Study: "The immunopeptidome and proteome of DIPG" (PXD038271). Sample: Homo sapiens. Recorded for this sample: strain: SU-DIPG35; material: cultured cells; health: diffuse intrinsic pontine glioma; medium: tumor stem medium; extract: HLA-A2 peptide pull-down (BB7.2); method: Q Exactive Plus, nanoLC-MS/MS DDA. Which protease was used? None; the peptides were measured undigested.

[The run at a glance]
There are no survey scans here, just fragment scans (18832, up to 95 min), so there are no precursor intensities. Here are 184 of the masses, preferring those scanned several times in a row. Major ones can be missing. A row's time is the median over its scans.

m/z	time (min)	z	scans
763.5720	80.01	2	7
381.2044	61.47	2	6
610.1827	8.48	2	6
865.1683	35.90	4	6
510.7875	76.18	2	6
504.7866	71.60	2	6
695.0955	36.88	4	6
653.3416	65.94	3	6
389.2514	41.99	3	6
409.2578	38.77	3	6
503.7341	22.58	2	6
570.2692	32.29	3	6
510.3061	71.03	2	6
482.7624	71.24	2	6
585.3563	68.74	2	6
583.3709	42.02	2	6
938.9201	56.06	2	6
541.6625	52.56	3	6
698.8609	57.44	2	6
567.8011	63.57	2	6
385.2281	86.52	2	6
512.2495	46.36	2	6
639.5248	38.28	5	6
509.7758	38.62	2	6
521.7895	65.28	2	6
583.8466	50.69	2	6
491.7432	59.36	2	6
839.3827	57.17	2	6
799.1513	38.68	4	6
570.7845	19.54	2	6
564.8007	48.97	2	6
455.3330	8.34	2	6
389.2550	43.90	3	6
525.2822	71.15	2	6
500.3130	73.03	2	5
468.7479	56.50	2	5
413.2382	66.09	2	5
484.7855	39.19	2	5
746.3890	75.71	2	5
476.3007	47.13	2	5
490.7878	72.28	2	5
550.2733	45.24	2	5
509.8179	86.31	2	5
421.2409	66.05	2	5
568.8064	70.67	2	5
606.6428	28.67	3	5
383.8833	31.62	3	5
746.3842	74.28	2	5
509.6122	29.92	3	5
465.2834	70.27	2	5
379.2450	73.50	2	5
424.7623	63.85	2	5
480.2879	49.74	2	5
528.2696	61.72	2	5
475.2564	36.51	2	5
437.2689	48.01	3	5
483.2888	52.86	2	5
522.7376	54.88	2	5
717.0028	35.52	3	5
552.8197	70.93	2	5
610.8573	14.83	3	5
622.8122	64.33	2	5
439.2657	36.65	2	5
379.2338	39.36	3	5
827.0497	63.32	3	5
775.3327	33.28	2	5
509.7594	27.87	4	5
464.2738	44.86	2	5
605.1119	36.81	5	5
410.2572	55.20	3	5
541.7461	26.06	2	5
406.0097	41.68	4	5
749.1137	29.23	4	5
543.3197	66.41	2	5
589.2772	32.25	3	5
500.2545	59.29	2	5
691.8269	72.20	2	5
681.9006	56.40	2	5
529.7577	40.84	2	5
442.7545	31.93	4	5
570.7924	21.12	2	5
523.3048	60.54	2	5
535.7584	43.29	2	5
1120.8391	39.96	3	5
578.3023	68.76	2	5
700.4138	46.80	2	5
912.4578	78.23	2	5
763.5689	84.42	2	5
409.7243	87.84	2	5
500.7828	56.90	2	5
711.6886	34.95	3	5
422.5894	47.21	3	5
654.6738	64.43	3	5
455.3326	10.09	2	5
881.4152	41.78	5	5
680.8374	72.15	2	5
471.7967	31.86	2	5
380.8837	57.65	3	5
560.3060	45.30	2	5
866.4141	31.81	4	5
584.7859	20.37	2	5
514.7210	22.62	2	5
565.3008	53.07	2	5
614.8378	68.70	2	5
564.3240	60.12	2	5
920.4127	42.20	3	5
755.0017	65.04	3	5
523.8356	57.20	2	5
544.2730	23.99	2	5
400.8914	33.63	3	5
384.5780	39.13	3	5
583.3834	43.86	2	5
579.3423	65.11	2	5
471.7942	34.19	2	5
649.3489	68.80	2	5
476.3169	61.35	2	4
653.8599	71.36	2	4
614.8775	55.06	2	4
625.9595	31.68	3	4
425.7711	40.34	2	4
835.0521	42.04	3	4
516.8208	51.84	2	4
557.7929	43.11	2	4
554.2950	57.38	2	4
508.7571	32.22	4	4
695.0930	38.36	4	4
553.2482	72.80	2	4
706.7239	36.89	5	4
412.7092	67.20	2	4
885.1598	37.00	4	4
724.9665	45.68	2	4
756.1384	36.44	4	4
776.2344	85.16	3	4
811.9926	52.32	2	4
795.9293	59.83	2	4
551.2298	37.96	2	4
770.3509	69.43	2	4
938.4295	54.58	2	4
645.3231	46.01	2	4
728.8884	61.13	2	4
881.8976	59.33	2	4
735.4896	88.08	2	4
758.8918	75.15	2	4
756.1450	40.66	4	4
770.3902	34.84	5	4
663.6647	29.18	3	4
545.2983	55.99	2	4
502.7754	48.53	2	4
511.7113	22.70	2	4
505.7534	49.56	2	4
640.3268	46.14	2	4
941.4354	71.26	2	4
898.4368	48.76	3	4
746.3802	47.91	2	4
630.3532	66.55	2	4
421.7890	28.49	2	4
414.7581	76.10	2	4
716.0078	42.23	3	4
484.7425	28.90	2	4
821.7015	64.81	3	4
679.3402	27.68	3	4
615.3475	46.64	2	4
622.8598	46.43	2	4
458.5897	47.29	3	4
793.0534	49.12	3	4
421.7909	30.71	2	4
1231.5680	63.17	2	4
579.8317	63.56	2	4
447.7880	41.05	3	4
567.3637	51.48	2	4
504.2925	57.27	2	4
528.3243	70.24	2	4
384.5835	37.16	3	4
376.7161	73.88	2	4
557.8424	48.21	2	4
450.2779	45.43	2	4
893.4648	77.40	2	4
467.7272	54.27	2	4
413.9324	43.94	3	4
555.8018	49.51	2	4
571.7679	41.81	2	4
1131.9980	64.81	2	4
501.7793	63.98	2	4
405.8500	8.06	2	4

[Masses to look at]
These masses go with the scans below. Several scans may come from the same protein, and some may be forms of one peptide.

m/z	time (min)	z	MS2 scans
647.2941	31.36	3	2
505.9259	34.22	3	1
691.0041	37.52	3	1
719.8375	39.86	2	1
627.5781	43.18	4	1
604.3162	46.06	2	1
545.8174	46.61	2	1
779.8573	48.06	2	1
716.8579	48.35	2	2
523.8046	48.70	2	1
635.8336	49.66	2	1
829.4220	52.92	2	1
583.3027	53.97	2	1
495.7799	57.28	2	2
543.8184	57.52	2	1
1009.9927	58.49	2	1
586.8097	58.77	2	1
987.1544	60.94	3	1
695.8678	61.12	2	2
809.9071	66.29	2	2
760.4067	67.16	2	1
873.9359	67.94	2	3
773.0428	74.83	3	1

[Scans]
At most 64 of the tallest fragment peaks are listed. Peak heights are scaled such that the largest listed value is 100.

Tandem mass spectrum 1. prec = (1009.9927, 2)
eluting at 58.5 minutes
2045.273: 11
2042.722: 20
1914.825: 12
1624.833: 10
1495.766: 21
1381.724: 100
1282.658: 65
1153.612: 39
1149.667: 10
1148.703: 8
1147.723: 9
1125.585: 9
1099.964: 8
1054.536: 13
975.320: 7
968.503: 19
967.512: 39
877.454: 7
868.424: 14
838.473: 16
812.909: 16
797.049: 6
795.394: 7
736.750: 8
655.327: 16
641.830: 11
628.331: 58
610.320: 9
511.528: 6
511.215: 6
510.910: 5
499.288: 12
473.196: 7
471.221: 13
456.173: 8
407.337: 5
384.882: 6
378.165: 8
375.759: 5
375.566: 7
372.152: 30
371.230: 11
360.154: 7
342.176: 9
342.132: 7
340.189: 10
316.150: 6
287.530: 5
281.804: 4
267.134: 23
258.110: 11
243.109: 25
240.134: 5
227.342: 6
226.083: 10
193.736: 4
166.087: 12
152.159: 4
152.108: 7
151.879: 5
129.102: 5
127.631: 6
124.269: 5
Proposed peptide: KEIQEPLESVEVNQETF (98%)
Source protein: Nestin (NES, P48681)
Marked peaks: y1 at 166.09 | y2 at 267.13 | b3 at 371.23 | b4 at 499.29 | b5 at 628.33 | b7 at 838.47 | b8 at 967.51 | b9 at 1054.54 | b10 at 1153.61 | b11 at 1282.66 | b11^2 at 641.83 | b12 at 1381.72 | b13 at 1495.77 | y3-H2O at 378.17 | b2-H2O at 240.13 | b5-H2O at 610.32 | b15-NH3^2 at 868.42 | int(NQ) at 243.11 | int(QE) at 258.11 | int(ESV) at 316.15 | int(EPL) at 340.19 | int(VNQ) at 342.18 | int(NQE) at 372.15 | int(EVNQ) at 471.22 | int(PLESVE) at 655.33

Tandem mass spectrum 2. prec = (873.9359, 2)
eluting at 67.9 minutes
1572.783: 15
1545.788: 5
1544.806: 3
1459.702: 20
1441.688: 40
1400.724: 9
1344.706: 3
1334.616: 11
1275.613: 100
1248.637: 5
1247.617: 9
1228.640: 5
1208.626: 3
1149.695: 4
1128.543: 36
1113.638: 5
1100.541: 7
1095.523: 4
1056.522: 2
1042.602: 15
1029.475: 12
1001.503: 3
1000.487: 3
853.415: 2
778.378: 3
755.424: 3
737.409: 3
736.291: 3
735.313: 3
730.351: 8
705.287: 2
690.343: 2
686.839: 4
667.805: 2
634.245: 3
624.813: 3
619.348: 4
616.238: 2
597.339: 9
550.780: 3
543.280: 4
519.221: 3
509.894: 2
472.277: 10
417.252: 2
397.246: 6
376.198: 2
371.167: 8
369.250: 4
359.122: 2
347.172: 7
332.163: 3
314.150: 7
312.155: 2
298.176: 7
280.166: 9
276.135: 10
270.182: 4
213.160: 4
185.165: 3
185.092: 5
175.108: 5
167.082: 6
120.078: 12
Proposed peptide: AGFAGDDAPRAVFPSIVG (99%)
Source protein: Actin, cytoplasmic 1 (ACTB, P60709) (or a close relative)
Marked peaks: y2 at 175.11 | y5 at 472.28 | y6 at 619.35 | y10 at 1042.60 | y11 at 1113.64 | y14 at 1400.72 | b3 at 276.14 | b4 at 347.17 | b6 at 519.22 | b7 at 634.25 | b8 at 705.29 | b11 at 1029.48 | b12 at 1128.54 | b13 at 1275.61 | b14^2 at 686.84 | b15 at 1459.70 | b15^2 at 730.35 | b16 at 1572.78 | y3-H2O at 270.18 | b7-H2O at 616.24 | b15-H2O at 1441.69 | b16-NH3^2 at 778.38 | a13 at 1247.62 | int(PS-H2O) at 167.08 | int(PS) at 185.09 | int(IV-CO) at 185.17 | int(IV) at 213.16 | int(PSI-H2O) at 280.17 | int(PSI) at 298.18 | int(FPS-H2O) at 314.15 | int(FPS) at 332.16 | int(AGDD) at 359.12 | int(PSIV) at 397.25

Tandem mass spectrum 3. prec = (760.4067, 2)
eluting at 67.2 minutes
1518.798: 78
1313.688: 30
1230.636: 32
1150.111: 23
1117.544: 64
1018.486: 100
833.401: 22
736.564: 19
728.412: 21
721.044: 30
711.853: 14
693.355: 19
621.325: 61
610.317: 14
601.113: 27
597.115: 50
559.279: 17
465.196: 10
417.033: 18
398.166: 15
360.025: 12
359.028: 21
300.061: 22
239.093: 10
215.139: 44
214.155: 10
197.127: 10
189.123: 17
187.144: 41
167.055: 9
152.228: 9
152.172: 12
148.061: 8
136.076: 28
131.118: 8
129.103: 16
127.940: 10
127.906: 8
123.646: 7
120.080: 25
Proposed peptide: KSYELPDGQVITIG (90%)
Source protein: Actin, cytoplasmic 1 (ACTB, P60709) (or a close relative)
Marked peaks: y2 at 189.12 | b5 at 621.33 | b7 at 833.40 | b9 at 1018.49 | b10 at 1117.54 | b10^2 at 559.28 | b11 at 1230.64 | b12-H2O at 1313.69 | int(PDGQ) at 398.17 | int(PDGQVI) at 610.32 | Y immonium at 136.08

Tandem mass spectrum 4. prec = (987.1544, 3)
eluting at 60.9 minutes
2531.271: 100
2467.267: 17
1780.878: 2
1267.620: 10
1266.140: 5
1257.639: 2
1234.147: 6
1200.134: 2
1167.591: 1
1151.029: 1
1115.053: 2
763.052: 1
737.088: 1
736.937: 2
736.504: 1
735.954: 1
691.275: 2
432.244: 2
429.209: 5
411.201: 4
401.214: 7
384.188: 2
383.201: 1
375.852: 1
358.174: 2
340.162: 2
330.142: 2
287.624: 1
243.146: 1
Proposed peptide: GRSKSMGRM(ox)QTYFRRIKNWMAQNP (30%); or GRSKSM(ox)GRMQTYFRRIKNWMAQNP (25%)
Positional isomers that this scan does not fully resolve.
Source protein: Anoctamin-3 (ANO3, Q9BYT9), if the peptide is right
Marked peaks under the best match: y3 at 358.17 | y4 at 429.21 | b20 at 2531.27 | b20^2 at 1266.14 | y3-H2O at 340.16 | y4-H2O at 411.20 | b20-CH4SO at 2467.27 | int(KN) at 243.15

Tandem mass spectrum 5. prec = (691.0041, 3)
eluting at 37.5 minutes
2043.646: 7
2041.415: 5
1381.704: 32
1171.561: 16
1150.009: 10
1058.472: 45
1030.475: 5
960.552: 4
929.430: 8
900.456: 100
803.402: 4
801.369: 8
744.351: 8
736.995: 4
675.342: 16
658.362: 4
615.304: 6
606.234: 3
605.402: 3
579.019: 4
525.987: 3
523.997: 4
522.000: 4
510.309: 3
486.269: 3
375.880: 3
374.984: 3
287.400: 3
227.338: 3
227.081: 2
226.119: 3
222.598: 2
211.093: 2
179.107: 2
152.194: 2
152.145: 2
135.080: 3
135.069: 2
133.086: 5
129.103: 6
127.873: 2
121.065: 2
Proposed peptide: RSLEEEGQELPQSADVQR (99%)
Source protein: Nestin (NES, P48681)
Marked peaks: y6 at 675.34 | y7 at 803.40 | y8 at 900.46 | b4 at 486.27 | b5 at 615.30 | b6 at 744.35 | b7 at 801.37 | b8 at 929.43 | b9 at 1058.47 | b10 at 1171.56 | a9 at 1030.48 | int(PQ) at 226.12

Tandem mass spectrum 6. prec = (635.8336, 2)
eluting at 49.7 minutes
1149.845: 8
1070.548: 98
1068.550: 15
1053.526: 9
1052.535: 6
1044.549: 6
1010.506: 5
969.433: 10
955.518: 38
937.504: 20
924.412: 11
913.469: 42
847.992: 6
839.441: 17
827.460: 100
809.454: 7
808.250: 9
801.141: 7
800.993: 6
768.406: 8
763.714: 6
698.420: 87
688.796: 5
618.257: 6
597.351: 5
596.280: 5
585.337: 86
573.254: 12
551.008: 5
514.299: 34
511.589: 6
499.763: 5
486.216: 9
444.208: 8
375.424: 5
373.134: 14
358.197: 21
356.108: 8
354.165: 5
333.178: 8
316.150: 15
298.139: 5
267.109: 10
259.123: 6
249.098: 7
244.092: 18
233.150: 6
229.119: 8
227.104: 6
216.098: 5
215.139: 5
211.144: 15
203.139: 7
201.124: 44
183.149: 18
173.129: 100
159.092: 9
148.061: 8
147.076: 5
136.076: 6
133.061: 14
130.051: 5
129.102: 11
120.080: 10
Proposed peptide: SLDQEIARPLE (99%)
Source protein: Nestin (NES, P48681)
Marked peaks: y1 at 148.06 | y3 at 358.20 | y4 at 514.30 | y5 at 585.34 | y6 at 698.42 | y7 at 827.46 | y8 at 955.52 | y9 at 1070.55 | b2 at 201.12 | b3 at 316.15 | b4 at 444.21 | b5 at 573.25 | b8 at 913.47 | y1-H2O at 130.05 | y7-H2O at 809.45 | y8-H2O at 937.50 | y9-H2O at 1052.54 | y9-NH3 at 1053.53 | b3-H2O at 298.14 | a2 at 173.13 | int(PL-CO) at 183.15 | int(PL) at 211.14 | int(DQ-CO) at 216.10 | int(LD) at 229.12 | int(DQ) at 244.09 | int(DQE) at 373.13 | int(LDQE) at 486.22

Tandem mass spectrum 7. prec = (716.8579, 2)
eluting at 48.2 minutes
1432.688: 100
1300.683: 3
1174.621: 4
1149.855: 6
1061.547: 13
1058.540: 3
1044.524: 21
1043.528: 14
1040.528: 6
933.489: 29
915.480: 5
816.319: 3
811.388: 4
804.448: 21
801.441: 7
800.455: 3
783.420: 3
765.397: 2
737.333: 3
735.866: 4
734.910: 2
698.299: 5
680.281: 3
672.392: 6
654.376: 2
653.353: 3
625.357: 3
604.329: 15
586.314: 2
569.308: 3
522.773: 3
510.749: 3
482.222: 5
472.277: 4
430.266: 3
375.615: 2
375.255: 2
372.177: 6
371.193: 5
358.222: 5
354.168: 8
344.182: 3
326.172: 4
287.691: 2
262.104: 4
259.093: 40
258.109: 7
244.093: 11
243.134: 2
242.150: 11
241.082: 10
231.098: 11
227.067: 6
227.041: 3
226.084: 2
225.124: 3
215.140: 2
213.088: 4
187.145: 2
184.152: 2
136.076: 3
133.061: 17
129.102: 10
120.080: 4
Proposed peptide: EEIQESLKTLEN (99%)
Source protein: Nestin (NES, P48681)
Marked peaks: y1 at 133.06 | y2 at 262.10 | y5 at 604.33 | y7 at 804.45 | y8 at 933.49 | y9 at 1061.55 | b2 at 259.09 | b3 at 372.18 | b9 at 1058.54 | b10^2 at 586.31 | y2-H2O at 244.09 | y8-H2O at 915.48 | y9-H2O at 1043.53 | y9-NH3 at 1044.52 | b2-H2O at 241.08 | b3-H2O at 354.17 | b4-H2O at 482.22 | b6-H2O at 698.30 | b7-H2O at 811.39 | b9-H2O at 1040.53 | a2 at 231.10 | a3 at 344.18 | int(TL-CO) at 187.15 | int(TL) at 215.14 | int(EI-H2O) at 225.12 | int(IQ) at 242.15 | int(EI) at 243.13 | int(QE) at 258.11 | int(EIQ) at 371.19 | int(SLKT) at 430.27 | int(KTLE) at 472.28

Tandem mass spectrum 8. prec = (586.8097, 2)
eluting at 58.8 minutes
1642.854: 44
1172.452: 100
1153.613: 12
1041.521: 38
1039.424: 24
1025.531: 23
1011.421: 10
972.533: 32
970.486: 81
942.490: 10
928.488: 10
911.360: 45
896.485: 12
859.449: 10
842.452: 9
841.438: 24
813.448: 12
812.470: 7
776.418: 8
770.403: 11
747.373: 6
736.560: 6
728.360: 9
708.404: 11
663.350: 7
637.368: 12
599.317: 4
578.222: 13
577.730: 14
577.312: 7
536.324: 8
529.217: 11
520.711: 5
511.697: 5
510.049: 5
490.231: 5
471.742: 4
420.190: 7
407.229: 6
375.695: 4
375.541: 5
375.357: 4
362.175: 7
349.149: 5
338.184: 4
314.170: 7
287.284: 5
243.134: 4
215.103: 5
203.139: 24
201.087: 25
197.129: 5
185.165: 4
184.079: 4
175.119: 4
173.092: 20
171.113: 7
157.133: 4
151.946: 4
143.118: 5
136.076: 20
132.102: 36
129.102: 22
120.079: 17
Proposed peptide: AELERELEAL (99%)
Source protein: Nestin (NES, P48681)
Marked peaks: y1 at 132.10 | y2 at 203.14 | y7 at 859.45 | y8 at 972.53 | b2 at 201.09 | b3 at 314.17 | b5 at 599.32 | b6 at 728.36 | b7 at 841.44 | b8 at 970.49 | b9 at 1041.52 | a2 at 173.09 | a7 at 813.45 | a8 at 942.49

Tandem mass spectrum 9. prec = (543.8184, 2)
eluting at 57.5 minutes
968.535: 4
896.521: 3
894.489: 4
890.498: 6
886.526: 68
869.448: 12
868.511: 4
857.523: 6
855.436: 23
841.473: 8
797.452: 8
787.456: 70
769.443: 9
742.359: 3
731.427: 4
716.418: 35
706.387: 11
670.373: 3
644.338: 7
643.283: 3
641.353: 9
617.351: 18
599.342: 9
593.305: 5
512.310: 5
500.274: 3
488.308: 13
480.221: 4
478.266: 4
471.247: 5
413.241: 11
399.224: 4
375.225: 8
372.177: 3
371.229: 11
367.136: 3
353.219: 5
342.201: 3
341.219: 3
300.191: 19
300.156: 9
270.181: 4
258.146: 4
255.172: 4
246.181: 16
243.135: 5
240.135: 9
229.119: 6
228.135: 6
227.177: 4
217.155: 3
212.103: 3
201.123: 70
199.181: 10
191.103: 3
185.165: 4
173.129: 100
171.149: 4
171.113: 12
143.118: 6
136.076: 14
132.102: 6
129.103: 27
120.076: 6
Proposed peptide: SLVAVELEKV (99%)
Source protein: Conserved oligomeric Golgi complex subunit 4 (COG4, Q9H9E3)
Marked peaks: y2 at 246.18 | y3 at 375.23 | y4 at 488.31 | y5 at 617.35 | y6 at 716.42 | y7 at 787.46 | y8 at 886.53 | b2 at 201.12 | b3 at 300.19 | b4 at 371.23 | b6 at 599.34 | b8 at 841.47 | y7-H2O at 769.44 | y8-H2O at 868.51 | b4-H2O at 353.22 | a2 at 173.13 | int(VA-CO) at 143.12 | int(VA) at 171.11 | int(VE) at 229.12 | int(EK-H2O) at 240.14 | int(EL) at 243.14 | int(EK) at 258.15 | int(VAV) at 270.18 | int(AVE) at 300.16 | int(VEL) at 342.20 | int(ELE) at 372.18 | int(VAVE) at 399.22 | int(AVEL) at 413.24 | int(VELE) at 471.25 | int(ELEK) at 500.27

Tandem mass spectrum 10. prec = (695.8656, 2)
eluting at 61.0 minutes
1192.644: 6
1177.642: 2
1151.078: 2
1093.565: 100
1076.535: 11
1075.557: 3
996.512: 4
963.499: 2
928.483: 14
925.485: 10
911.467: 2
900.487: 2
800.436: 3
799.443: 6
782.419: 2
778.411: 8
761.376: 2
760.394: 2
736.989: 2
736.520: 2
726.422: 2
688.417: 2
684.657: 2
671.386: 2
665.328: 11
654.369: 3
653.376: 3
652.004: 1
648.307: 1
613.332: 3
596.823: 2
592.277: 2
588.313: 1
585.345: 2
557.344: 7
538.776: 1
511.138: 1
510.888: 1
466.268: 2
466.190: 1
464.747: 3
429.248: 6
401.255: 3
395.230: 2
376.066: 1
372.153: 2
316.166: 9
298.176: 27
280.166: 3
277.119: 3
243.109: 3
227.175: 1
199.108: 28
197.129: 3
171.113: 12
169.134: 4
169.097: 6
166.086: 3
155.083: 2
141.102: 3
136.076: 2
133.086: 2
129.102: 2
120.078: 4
Proposed peptide: TPVPAFLKNQEF (99%)
Source protein: Nestin (NES, P48681)
Marked peaks: y1 at 166.09 | y5 at 665.33 | y6 at 778.41 | y7 at 925.49 | y8 at 996.51 | y9 at 1093.57 | y10 at 1192.64 | y10^2 at 596.82 | b2 at 199.11 | b3 at 298.18 | b4 at 395.23 | b5 at 466.27 | b6 at 613.33 | b7 at 726.42 | y2-H2O at 277.12 | y5-NH3 at 648.31 | y6-H2O at 760.39 | y6-NH3 at 761.38 | y9-H2O at 1075.56 | y9-NH3 at 1076.54 | y9-NH3^2 at 538.78 | y10-NH3^2 at 588.31 | b3-H2O at 280.17 | a2 at 171.11 | a6 at 585.35 | int(PA-CO) at 141.10 | int(PA) at 169.10 | int(PV-CO) at 169.13 | int(PV) at 197.13 | int(NQ) at 243.11 | int(PAF) at 316.17 | int(NQE) at 372.15 | int(PAFL) at 429.25 | int(PAFLK) at 557.34 | int(PAFLKN) at 671.39

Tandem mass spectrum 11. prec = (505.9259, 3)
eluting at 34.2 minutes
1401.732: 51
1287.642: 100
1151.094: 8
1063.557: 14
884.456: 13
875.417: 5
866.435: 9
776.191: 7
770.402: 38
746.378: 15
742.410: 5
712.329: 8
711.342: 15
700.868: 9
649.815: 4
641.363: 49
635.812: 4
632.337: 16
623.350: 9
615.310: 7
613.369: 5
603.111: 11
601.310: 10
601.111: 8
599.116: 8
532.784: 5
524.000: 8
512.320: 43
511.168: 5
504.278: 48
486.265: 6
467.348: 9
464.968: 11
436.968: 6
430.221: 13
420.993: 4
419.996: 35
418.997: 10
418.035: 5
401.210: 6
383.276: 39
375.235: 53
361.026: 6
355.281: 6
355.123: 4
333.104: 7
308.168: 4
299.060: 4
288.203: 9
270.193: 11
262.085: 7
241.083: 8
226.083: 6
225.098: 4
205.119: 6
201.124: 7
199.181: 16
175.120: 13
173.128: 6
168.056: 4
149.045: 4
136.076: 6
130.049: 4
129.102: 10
Proposed peptide: RLLEEENQESLR (99%)
Source protein: Nestin (NES, P48681)
Marked peaks: y1 at 175.12 | y2 at 288.20 | y3 at 375.24 | y4 at 504.28 | y5 at 632.34 | y6 at 746.38 | y7 at 875.42 | b2 at 270.19 | b3 at 383.28 | b4 at 512.32 | b5 at 641.36 | b6 at 770.40 | b7 at 884.46 | y4-H2O at 486.27 | y5-NH3 at 615.31 | b5-H2O at 623.35 | b7-H2O at 866.44 | a3 at 355.28 | a5 at 613.37 | a6 at 742.41 | int(SL-CO) at 173.13 | int(SL) at 201.12

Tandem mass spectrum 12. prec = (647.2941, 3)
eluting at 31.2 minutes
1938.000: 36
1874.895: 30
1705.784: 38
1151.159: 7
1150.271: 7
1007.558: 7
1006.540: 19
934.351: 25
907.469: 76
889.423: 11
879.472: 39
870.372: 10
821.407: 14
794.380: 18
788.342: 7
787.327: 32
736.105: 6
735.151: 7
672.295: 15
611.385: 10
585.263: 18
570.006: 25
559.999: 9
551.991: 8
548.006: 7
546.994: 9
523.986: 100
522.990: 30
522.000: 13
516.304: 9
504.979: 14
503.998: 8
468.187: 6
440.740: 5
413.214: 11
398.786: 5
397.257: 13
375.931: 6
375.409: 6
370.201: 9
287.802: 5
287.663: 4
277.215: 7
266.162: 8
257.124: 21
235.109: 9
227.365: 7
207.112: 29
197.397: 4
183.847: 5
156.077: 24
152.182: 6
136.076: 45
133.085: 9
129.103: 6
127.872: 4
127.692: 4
Proposed peptide: YASGRTTGIVM(ox)DSGDGVTH (99%)
Source protein: Actin, cytoplasmic 1 (ACTB, P60709) (or a close relative)
Marked peaks: y1 at 156.08 | y2 at 257.12 | y4 at 413.21 | y4^2 at 207.11 | y6 at 585.26 | y7 at 672.30 | y8 at 787.33 | y9 at 934.35 | y17 at 1705.78 | b2 at 235.11 | b8 at 794.38 | b9 at 907.47 | b10 at 1006.54 | a9 at 879.47 | Y immonium at 136.08

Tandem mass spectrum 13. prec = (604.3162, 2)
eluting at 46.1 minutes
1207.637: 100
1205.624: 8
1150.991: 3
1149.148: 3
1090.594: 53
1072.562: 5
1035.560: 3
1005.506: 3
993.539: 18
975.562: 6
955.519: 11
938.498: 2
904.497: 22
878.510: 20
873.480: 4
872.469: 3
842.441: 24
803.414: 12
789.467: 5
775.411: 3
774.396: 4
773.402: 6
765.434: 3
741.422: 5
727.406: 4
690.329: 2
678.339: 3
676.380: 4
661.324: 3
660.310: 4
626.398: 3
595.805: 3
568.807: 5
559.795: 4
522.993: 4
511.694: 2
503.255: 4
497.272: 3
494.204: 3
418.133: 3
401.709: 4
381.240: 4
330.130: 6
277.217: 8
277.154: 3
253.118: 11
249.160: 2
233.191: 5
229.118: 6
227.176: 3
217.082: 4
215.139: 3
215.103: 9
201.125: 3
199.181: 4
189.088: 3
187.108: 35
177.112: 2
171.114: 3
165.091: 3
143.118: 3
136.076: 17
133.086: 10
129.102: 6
Proposed peptide: DVDIRKDLYA (99%)
Source protein: Actin, cytoplasmic 1 (ACTB, P60709) (or a close relative)
Marked peaks: y2 at 253.12 | y6 at 765.43 | y7 at 878.51 | y8 at 993.54 | y8^2 at 497.27 | b2 at 215.10 | b3 at 330.13 | b6 at 727.41 | b7 at 842.44 | b8 at 955.52 | b9^2 at 559.80 | b8-NH3 at 938.50 | a2 at 187.11 | prec-NH3^2 at 595.81 | prec at 1207.64 | Y immonium at 136.08

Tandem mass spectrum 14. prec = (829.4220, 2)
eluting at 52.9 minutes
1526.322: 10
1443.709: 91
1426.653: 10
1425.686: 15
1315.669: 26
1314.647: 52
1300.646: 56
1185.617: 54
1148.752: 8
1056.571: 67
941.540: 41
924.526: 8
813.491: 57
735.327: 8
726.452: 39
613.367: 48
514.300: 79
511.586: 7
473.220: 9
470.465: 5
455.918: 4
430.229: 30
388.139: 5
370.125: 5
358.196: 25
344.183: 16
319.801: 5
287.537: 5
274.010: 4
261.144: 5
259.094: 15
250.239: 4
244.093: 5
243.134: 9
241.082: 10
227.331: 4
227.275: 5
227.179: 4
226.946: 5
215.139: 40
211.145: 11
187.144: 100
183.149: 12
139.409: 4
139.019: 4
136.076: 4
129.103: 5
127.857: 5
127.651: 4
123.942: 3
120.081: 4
Proposed peptide: TLEEEDQSIVRPLE (99%)
Source protein: Nestin (NES, P48681)
Marked peaks: y2 at 261.14 | y3 at 358.20 | y4 at 514.30 | y5 at 613.37 | y6 at 726.45 | y7 at 813.49 | y8 at 941.54 | y9 at 1056.57 | y10 at 1185.62 | y11 at 1314.65 | y12 at 1443.71 | b2 at 215.14 | b3 at 344.18 | b4 at 473.22 | b11 at 1300.65 | y2-H2O at 243.13 | y8-NH3 at 924.53 | y12-H2O at 1425.69 | y12-NH3 at 1426.65 | a2 at 187.14 | int(PL-CO) at 183.15 | int(PL) at 211.15 | int(EE-H2O) at 241.08 | int(DQ) at 244.09 | int(EE) at 259.09 | int(EEE-H2O) at 370.13 | int(EEE) at 388.14

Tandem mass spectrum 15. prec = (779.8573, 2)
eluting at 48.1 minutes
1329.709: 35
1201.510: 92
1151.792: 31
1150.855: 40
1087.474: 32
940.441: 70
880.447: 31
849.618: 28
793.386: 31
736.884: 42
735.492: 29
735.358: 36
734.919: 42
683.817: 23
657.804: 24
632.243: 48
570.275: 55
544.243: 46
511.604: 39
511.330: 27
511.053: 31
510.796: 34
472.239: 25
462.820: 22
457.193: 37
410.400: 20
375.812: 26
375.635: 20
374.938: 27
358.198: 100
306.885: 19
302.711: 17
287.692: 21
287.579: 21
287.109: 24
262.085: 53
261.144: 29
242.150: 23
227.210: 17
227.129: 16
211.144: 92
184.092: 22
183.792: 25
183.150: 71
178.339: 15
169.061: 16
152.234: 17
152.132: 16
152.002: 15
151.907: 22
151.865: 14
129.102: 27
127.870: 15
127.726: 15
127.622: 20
Proposed peptide: TPEEINQGAM(ox)NPLE (90%)
Source protein: Nestin (NES, P48681)
Marked peaks: y2 at 261.14 | y3 at 358.20 | y4 at 472.24 | b4 at 457.19 | b5 at 570.28 | b9 at 940.44 | b10 at 1087.47 | b11 at 1201.51

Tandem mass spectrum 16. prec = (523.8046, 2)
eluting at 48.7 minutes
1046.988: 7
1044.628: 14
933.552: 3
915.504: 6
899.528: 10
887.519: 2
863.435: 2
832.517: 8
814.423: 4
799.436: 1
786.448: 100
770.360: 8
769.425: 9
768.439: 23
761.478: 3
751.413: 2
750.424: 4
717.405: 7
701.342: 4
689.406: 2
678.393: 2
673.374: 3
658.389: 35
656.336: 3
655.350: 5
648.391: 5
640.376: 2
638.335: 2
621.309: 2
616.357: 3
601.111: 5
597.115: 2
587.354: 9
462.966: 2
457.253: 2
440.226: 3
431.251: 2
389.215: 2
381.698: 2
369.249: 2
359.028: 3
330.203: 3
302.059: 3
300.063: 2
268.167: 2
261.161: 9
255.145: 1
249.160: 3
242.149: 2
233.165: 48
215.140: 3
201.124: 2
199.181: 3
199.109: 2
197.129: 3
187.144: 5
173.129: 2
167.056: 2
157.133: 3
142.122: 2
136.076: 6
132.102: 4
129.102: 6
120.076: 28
Proposed peptide: FLQARTPTL (99%)
Source protein: Nestin (NES, P48681)
Marked peaks: y1 at 132.10 | y3 at 330.20 | y4 at 431.25 | y5 at 587.35 | y6 at 658.39 | y7 at 786.45 | y8 at 899.53 | b2 at 261.16 | b3 at 389.22 | b5 at 616.36 | b6 at 717.41 | b8 at 915.50 | y2-H2O at 215.14 | y6-H2O at 640.38 | y7-H2O at 768.44 | y7-NH3 at 769.43 | a2 at 233.17 | a6 at 689.41 | int(TP) at 199.11 | int(LQ) at 242.15 | int(QART) at 457.25

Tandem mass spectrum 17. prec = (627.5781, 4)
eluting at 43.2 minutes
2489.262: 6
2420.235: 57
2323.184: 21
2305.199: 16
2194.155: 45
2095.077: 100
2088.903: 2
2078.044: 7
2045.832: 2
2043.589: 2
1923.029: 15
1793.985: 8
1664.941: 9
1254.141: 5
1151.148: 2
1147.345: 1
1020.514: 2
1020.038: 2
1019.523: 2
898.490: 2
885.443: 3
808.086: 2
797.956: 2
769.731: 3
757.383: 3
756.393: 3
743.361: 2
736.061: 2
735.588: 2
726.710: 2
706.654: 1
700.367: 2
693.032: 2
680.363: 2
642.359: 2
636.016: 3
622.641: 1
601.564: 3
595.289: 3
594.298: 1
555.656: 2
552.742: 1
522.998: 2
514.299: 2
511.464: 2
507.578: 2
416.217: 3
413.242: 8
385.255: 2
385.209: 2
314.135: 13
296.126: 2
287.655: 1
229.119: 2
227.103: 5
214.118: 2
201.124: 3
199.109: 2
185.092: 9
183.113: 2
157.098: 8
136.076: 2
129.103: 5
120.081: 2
Proposed peptide: SPEVGDEEALRPLTKENQEPLR (99%)
Source protein: Nestin (NES, P48681)
Marked peaks: y3 at 385.26 | y4 at 514.30 | y5 at 642.36 | y6 at 756.39 | y7 at 885.44 | y14 at 1664.94 | y14^3 at 555.66 | y15 at 1793.99 | y16 at 1923.03 | y17^2 at 1019.52 | y18 at 2095.08 | y19 at 2194.16 | y20 at 2323.18 | y21 at 2420.24 | b2 at 185.09 | b3 at 314.14 | b17^3 at 622.64 | y18-NH3 at 2078.04 | b3-H2O at 296.13 | a2 at 157.10 | prec^2 at 1254.14 | int(PE-CO) at 199.11 | int(EV-CO) at 201.12 | int(PE) at 227.10 | int(EV) at 229.12

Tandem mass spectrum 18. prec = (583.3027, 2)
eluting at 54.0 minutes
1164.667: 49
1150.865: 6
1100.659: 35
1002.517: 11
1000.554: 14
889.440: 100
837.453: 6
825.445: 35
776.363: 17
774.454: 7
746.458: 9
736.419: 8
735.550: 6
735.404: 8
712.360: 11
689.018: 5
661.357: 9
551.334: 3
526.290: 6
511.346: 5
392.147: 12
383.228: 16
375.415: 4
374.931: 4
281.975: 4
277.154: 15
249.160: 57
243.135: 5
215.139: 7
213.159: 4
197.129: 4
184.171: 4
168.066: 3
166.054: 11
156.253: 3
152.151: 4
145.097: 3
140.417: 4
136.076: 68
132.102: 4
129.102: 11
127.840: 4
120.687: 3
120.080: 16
Proposed peptide: YLLDRLPEM(ox) (99%)
Source protein: Transformation/transcription domain-associated protein (TRRAP, Q9Y4A5)
Marked peaks: y1 at 166.05 | y3 at 392.15 | y6 at 776.36 | y7 at 889.44 | y8 at 1002.52 | b2 at 277.15 | b5 at 661.36 | b6 at 774.45 | b8 at 1000.55 | y6-CH4SO at 712.36 | y7-CH4SO at 825.45 | a2 at 249.16 | a6 at 746.46 | Y immonium at 136.08

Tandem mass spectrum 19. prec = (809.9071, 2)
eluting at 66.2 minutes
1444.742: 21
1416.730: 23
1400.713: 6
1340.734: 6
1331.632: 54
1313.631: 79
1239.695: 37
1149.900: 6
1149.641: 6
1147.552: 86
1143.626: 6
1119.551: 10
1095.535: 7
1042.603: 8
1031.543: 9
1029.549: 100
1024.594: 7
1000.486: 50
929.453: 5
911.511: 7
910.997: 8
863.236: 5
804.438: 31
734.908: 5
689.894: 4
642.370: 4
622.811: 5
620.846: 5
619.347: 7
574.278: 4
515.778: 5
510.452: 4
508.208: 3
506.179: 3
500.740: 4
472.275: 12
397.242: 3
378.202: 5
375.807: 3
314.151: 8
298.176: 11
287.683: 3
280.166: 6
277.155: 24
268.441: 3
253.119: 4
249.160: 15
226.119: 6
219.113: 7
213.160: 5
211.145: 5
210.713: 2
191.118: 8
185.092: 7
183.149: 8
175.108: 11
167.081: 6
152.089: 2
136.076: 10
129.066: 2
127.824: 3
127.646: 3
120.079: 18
Compared with scan 2, the neutral mass is about 128.06 Da lighter. Recurring here: scan 2's y2, y5, y6, y10 and y14. Shifted by that mass, divided by the ion's charge: scan 2's b4 to 219.11 (b2 here), b7 to 506.18 (b5 here), b12 to 1000.49 (b10 here), b13 to 1147.55 (b11 here), b14^2 to 622.81 (b12^2 here).
Proposed peptide: FAGDDAPRAVFPSIVG (99%)
Source protein: Actin, cytoplasmic 1 (ACTB, P60709) (or a close relative)
Marked peaks: y2 at 175.11 | y5 at 472.28 | y6 at 619.35 | y10 at 1042.60 | y14 at 1400.71 | b2 at 219.11 | b5 at 506.18 | b10 at 1000.49 | b10^2 at 500.74 | b11 at 1147.55 | b11^2 at 574.28 | b12^2 at 622.81 | b13 at 1331.63 | b14 at 1444.74 | y10-H2O at 1024.59 | b13-H2O at 1313.63 | a2 at 191.12 | a11 at 1119.55 | a14 at 1416.73 | int(AG) at 129.07 | int(PS-H2O) at 167.08 | int(PS) at 185.09 | int(IV) at 213.16 | int(PSI-H2O) at 280.17 | int(PSI) at 298.18 | int(PSIV) at 397.24 | F immonium at 120.08

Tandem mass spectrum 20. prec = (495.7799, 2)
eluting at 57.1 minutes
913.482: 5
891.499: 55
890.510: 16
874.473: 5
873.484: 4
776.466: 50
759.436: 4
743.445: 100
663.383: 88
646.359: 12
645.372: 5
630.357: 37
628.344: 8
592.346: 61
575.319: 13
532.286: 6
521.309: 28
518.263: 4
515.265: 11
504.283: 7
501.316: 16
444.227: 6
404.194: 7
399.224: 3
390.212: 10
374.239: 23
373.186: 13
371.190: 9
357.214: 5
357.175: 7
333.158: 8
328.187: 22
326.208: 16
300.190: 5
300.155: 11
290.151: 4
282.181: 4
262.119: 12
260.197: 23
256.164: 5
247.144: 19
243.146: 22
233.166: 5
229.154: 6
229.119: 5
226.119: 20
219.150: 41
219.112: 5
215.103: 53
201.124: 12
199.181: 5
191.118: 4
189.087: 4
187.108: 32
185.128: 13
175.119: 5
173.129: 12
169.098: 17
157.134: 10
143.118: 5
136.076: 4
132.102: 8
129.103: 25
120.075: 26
Proposed peptide: VDIAAFNKI (99%)
Source protein: Elongation factor 1-delta (EEF1D, P29692)
Marked peaks: y1 at 132.10 | y2 at 260.20 | y3 at 374.24 | y4 at 521.31 | y5 at 592.35 | y6 at 663.38 | y7 at 776.47 | y8 at 891.50 | b2 at 215.10 | b3 at 328.19 | b4 at 399.22 | y3-NH3 at 357.21 | y4-NH3 at 504.28 | y5-NH3 at 575.32 | y6-NH3 at 646.36 | y7-NH3 at 759.44 | y8-H2O at 873.48 | y8-NH3 at 874.47 | a2 at 187.11 | a3 at 300.19 | int(IA-CO) at 157.13 | int(IA) at 185.13 | int(AF-CO) at 191.12 | int(DI-CO) at 201.12 | int(AF) at 219.11 | int(DI) at 229.12 | int(NK) at 243.15 | int(IAA) at 256.16 | int(FN) at 262.12 | int(AAF) at 290.15 | int(DIA) at 300.16 | int(AFN) at 333.16 | int(DIAA) at 371.19 | int(FNK) at 390.21 | int(AAFN) at 404.19

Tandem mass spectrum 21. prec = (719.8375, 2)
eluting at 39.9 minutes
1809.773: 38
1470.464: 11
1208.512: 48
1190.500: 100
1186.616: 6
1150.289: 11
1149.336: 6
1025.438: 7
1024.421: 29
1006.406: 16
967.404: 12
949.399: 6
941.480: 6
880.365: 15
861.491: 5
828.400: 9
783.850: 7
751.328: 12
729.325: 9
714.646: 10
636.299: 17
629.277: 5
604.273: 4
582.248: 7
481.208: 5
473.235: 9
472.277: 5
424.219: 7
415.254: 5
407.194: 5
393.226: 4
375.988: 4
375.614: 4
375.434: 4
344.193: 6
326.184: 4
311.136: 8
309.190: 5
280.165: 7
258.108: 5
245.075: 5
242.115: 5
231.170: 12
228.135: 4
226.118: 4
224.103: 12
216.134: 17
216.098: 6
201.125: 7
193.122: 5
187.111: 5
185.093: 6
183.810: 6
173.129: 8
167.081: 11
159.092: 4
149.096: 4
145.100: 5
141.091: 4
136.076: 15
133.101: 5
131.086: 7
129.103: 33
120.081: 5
Proposed peptide: SKQEYDESGPSIV (99%)
Source protein: Actin, cytoplasmic 1 (ACTB, P60709) (or a close relative)
Marked peaks: y2 at 231.17 | y4 at 415.25 | y5 at 472.28 | b2 at 216.13 | b3 at 344.19 | b4 at 473.24 | b5 at 636.30 | b6 at 751.33 | b7 at 880.37 | b8 at 967.40 | b9 at 1024.42 | b11 at 1208.51 | b3-H2O at 326.18 | b9-H2O at 1006.41 | b11-H2O at 1190.50 | int(PS-H2O) at 167.08 | int(SI-CO) at 173.13 | int(PS) at 185.09 | int(SI) at 201.13 | int(SGP-H2O) at 224.10 | int(SGP) at 242.12 | int(DE) at 245.08 | int(QE) at 258.11 | Y immonium at 136.08

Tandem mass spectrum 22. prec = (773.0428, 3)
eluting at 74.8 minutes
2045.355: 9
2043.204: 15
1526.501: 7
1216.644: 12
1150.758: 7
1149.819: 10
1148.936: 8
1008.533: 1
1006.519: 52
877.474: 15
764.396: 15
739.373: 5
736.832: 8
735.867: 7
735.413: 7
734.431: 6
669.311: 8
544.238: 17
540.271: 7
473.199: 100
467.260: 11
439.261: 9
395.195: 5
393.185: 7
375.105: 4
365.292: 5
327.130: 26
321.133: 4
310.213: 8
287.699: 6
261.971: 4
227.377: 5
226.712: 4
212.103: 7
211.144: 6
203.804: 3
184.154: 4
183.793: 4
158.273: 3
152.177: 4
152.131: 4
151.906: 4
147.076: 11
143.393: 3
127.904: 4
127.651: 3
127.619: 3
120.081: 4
Proposed peptide: APQGLPEAIEPLVEDDVAPGGDQ (90%)
Source protein: Nestin (NES, P48681)
Marked peaks: y1 at 147.08 | y5 at 473.20 | y6 at 544.24 | b5 at 467.26 | b8 at 764.40 | b9 at 877.47 | b10 at 1006.52 | b12 at 1216.64 | int(LP) at 211.14 | int(PGG) at 212.10 | int(PLV) at 310.21 | int(PGGD) at 327.13 | int(PLVEDD) at 669.31

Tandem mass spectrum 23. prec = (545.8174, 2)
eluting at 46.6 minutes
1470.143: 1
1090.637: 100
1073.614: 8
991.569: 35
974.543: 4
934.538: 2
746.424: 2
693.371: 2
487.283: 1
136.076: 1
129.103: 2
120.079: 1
Proposed peptide: RLEAYLARV (90%)
Source protein: Nestin (NES, P48681)
Marked peaks: y8 at 934.54 | b6 at 746.42 | b8^2 at 487.28 | prec at 1090.64 | Y immonium at 136.08

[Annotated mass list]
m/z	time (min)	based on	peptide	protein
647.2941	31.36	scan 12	YASGRTTGIVM(ox)DSGDGVTH	ACTB (or a close relative)
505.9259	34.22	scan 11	RLLEEENQESLR	NES
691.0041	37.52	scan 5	RSLEEEGQELPQSADVQR	NES
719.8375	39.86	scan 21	SKQEYDESGPSIV	ACTB (or a close relative)
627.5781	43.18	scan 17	SPEVGDEEALRPLTKENQEPLR	NES
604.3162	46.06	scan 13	DVDIRKDLYA	ACTB (or a close relative)
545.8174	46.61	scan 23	RLEAYLARV	NES
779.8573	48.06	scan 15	TPEEINQGAM(ox)NPLE	NES
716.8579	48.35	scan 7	EEIQESLKTLEN	NES
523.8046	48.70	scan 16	FLQARTPTL	NES
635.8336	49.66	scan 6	SLDQEIARPLE	NES
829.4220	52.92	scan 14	TLEEEDQSIVRPLE	NES
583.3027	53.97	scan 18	YLLDRLPEM(ox)	TRRAP
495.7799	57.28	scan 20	VDIAAFNKI	EEF1D
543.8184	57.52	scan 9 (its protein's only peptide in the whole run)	SLVAVELEKV	COG4 (rests on one peptide)
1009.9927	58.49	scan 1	KEIQEPLESVEVNQETF	NES
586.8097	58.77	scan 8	AELERELEAL	NES
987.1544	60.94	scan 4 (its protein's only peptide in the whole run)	GRSKSMGRM(ox)QTYFRRIKNWMAQNP (only a guess)	ANO3, if the peptide is right (rests on one peptide)
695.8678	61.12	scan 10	TPVPAFLKNQEF	NES
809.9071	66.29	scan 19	FAGDDAPRAVFPSIVG	ACTB (or a close relative)
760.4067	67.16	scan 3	KSYELPDGQVITIG	ACTB (or a close relative)
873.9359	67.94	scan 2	AGFAGDDAPRAVFPSIVG	ACTB (or a close relative)
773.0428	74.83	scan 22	APQGLPEAIEPLVEDDVAPGGDQ	NES

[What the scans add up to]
- Scans 1, 5, 6, 7, 8, 10, 11, 14, 15, 16, 17, 22 and 23: 13 peptides of Nestin (NES, P48681). These scans cover residues 18-26, 131-140, 366-385, 551-562, 680-701, 724-737, 790-800, 851-893, 933-950 and 1055-1077 of its 1621 residues.
- Scans 2, 3, 12, 13, 19 and 21: 6 peptides of Actin, cytoplasmic 1 (ACTB, P60709). These scans cover residues 19-36, 143-161, 238-251, 286-295 and 358-370 of its 375 residues. Each could also come from a close relative.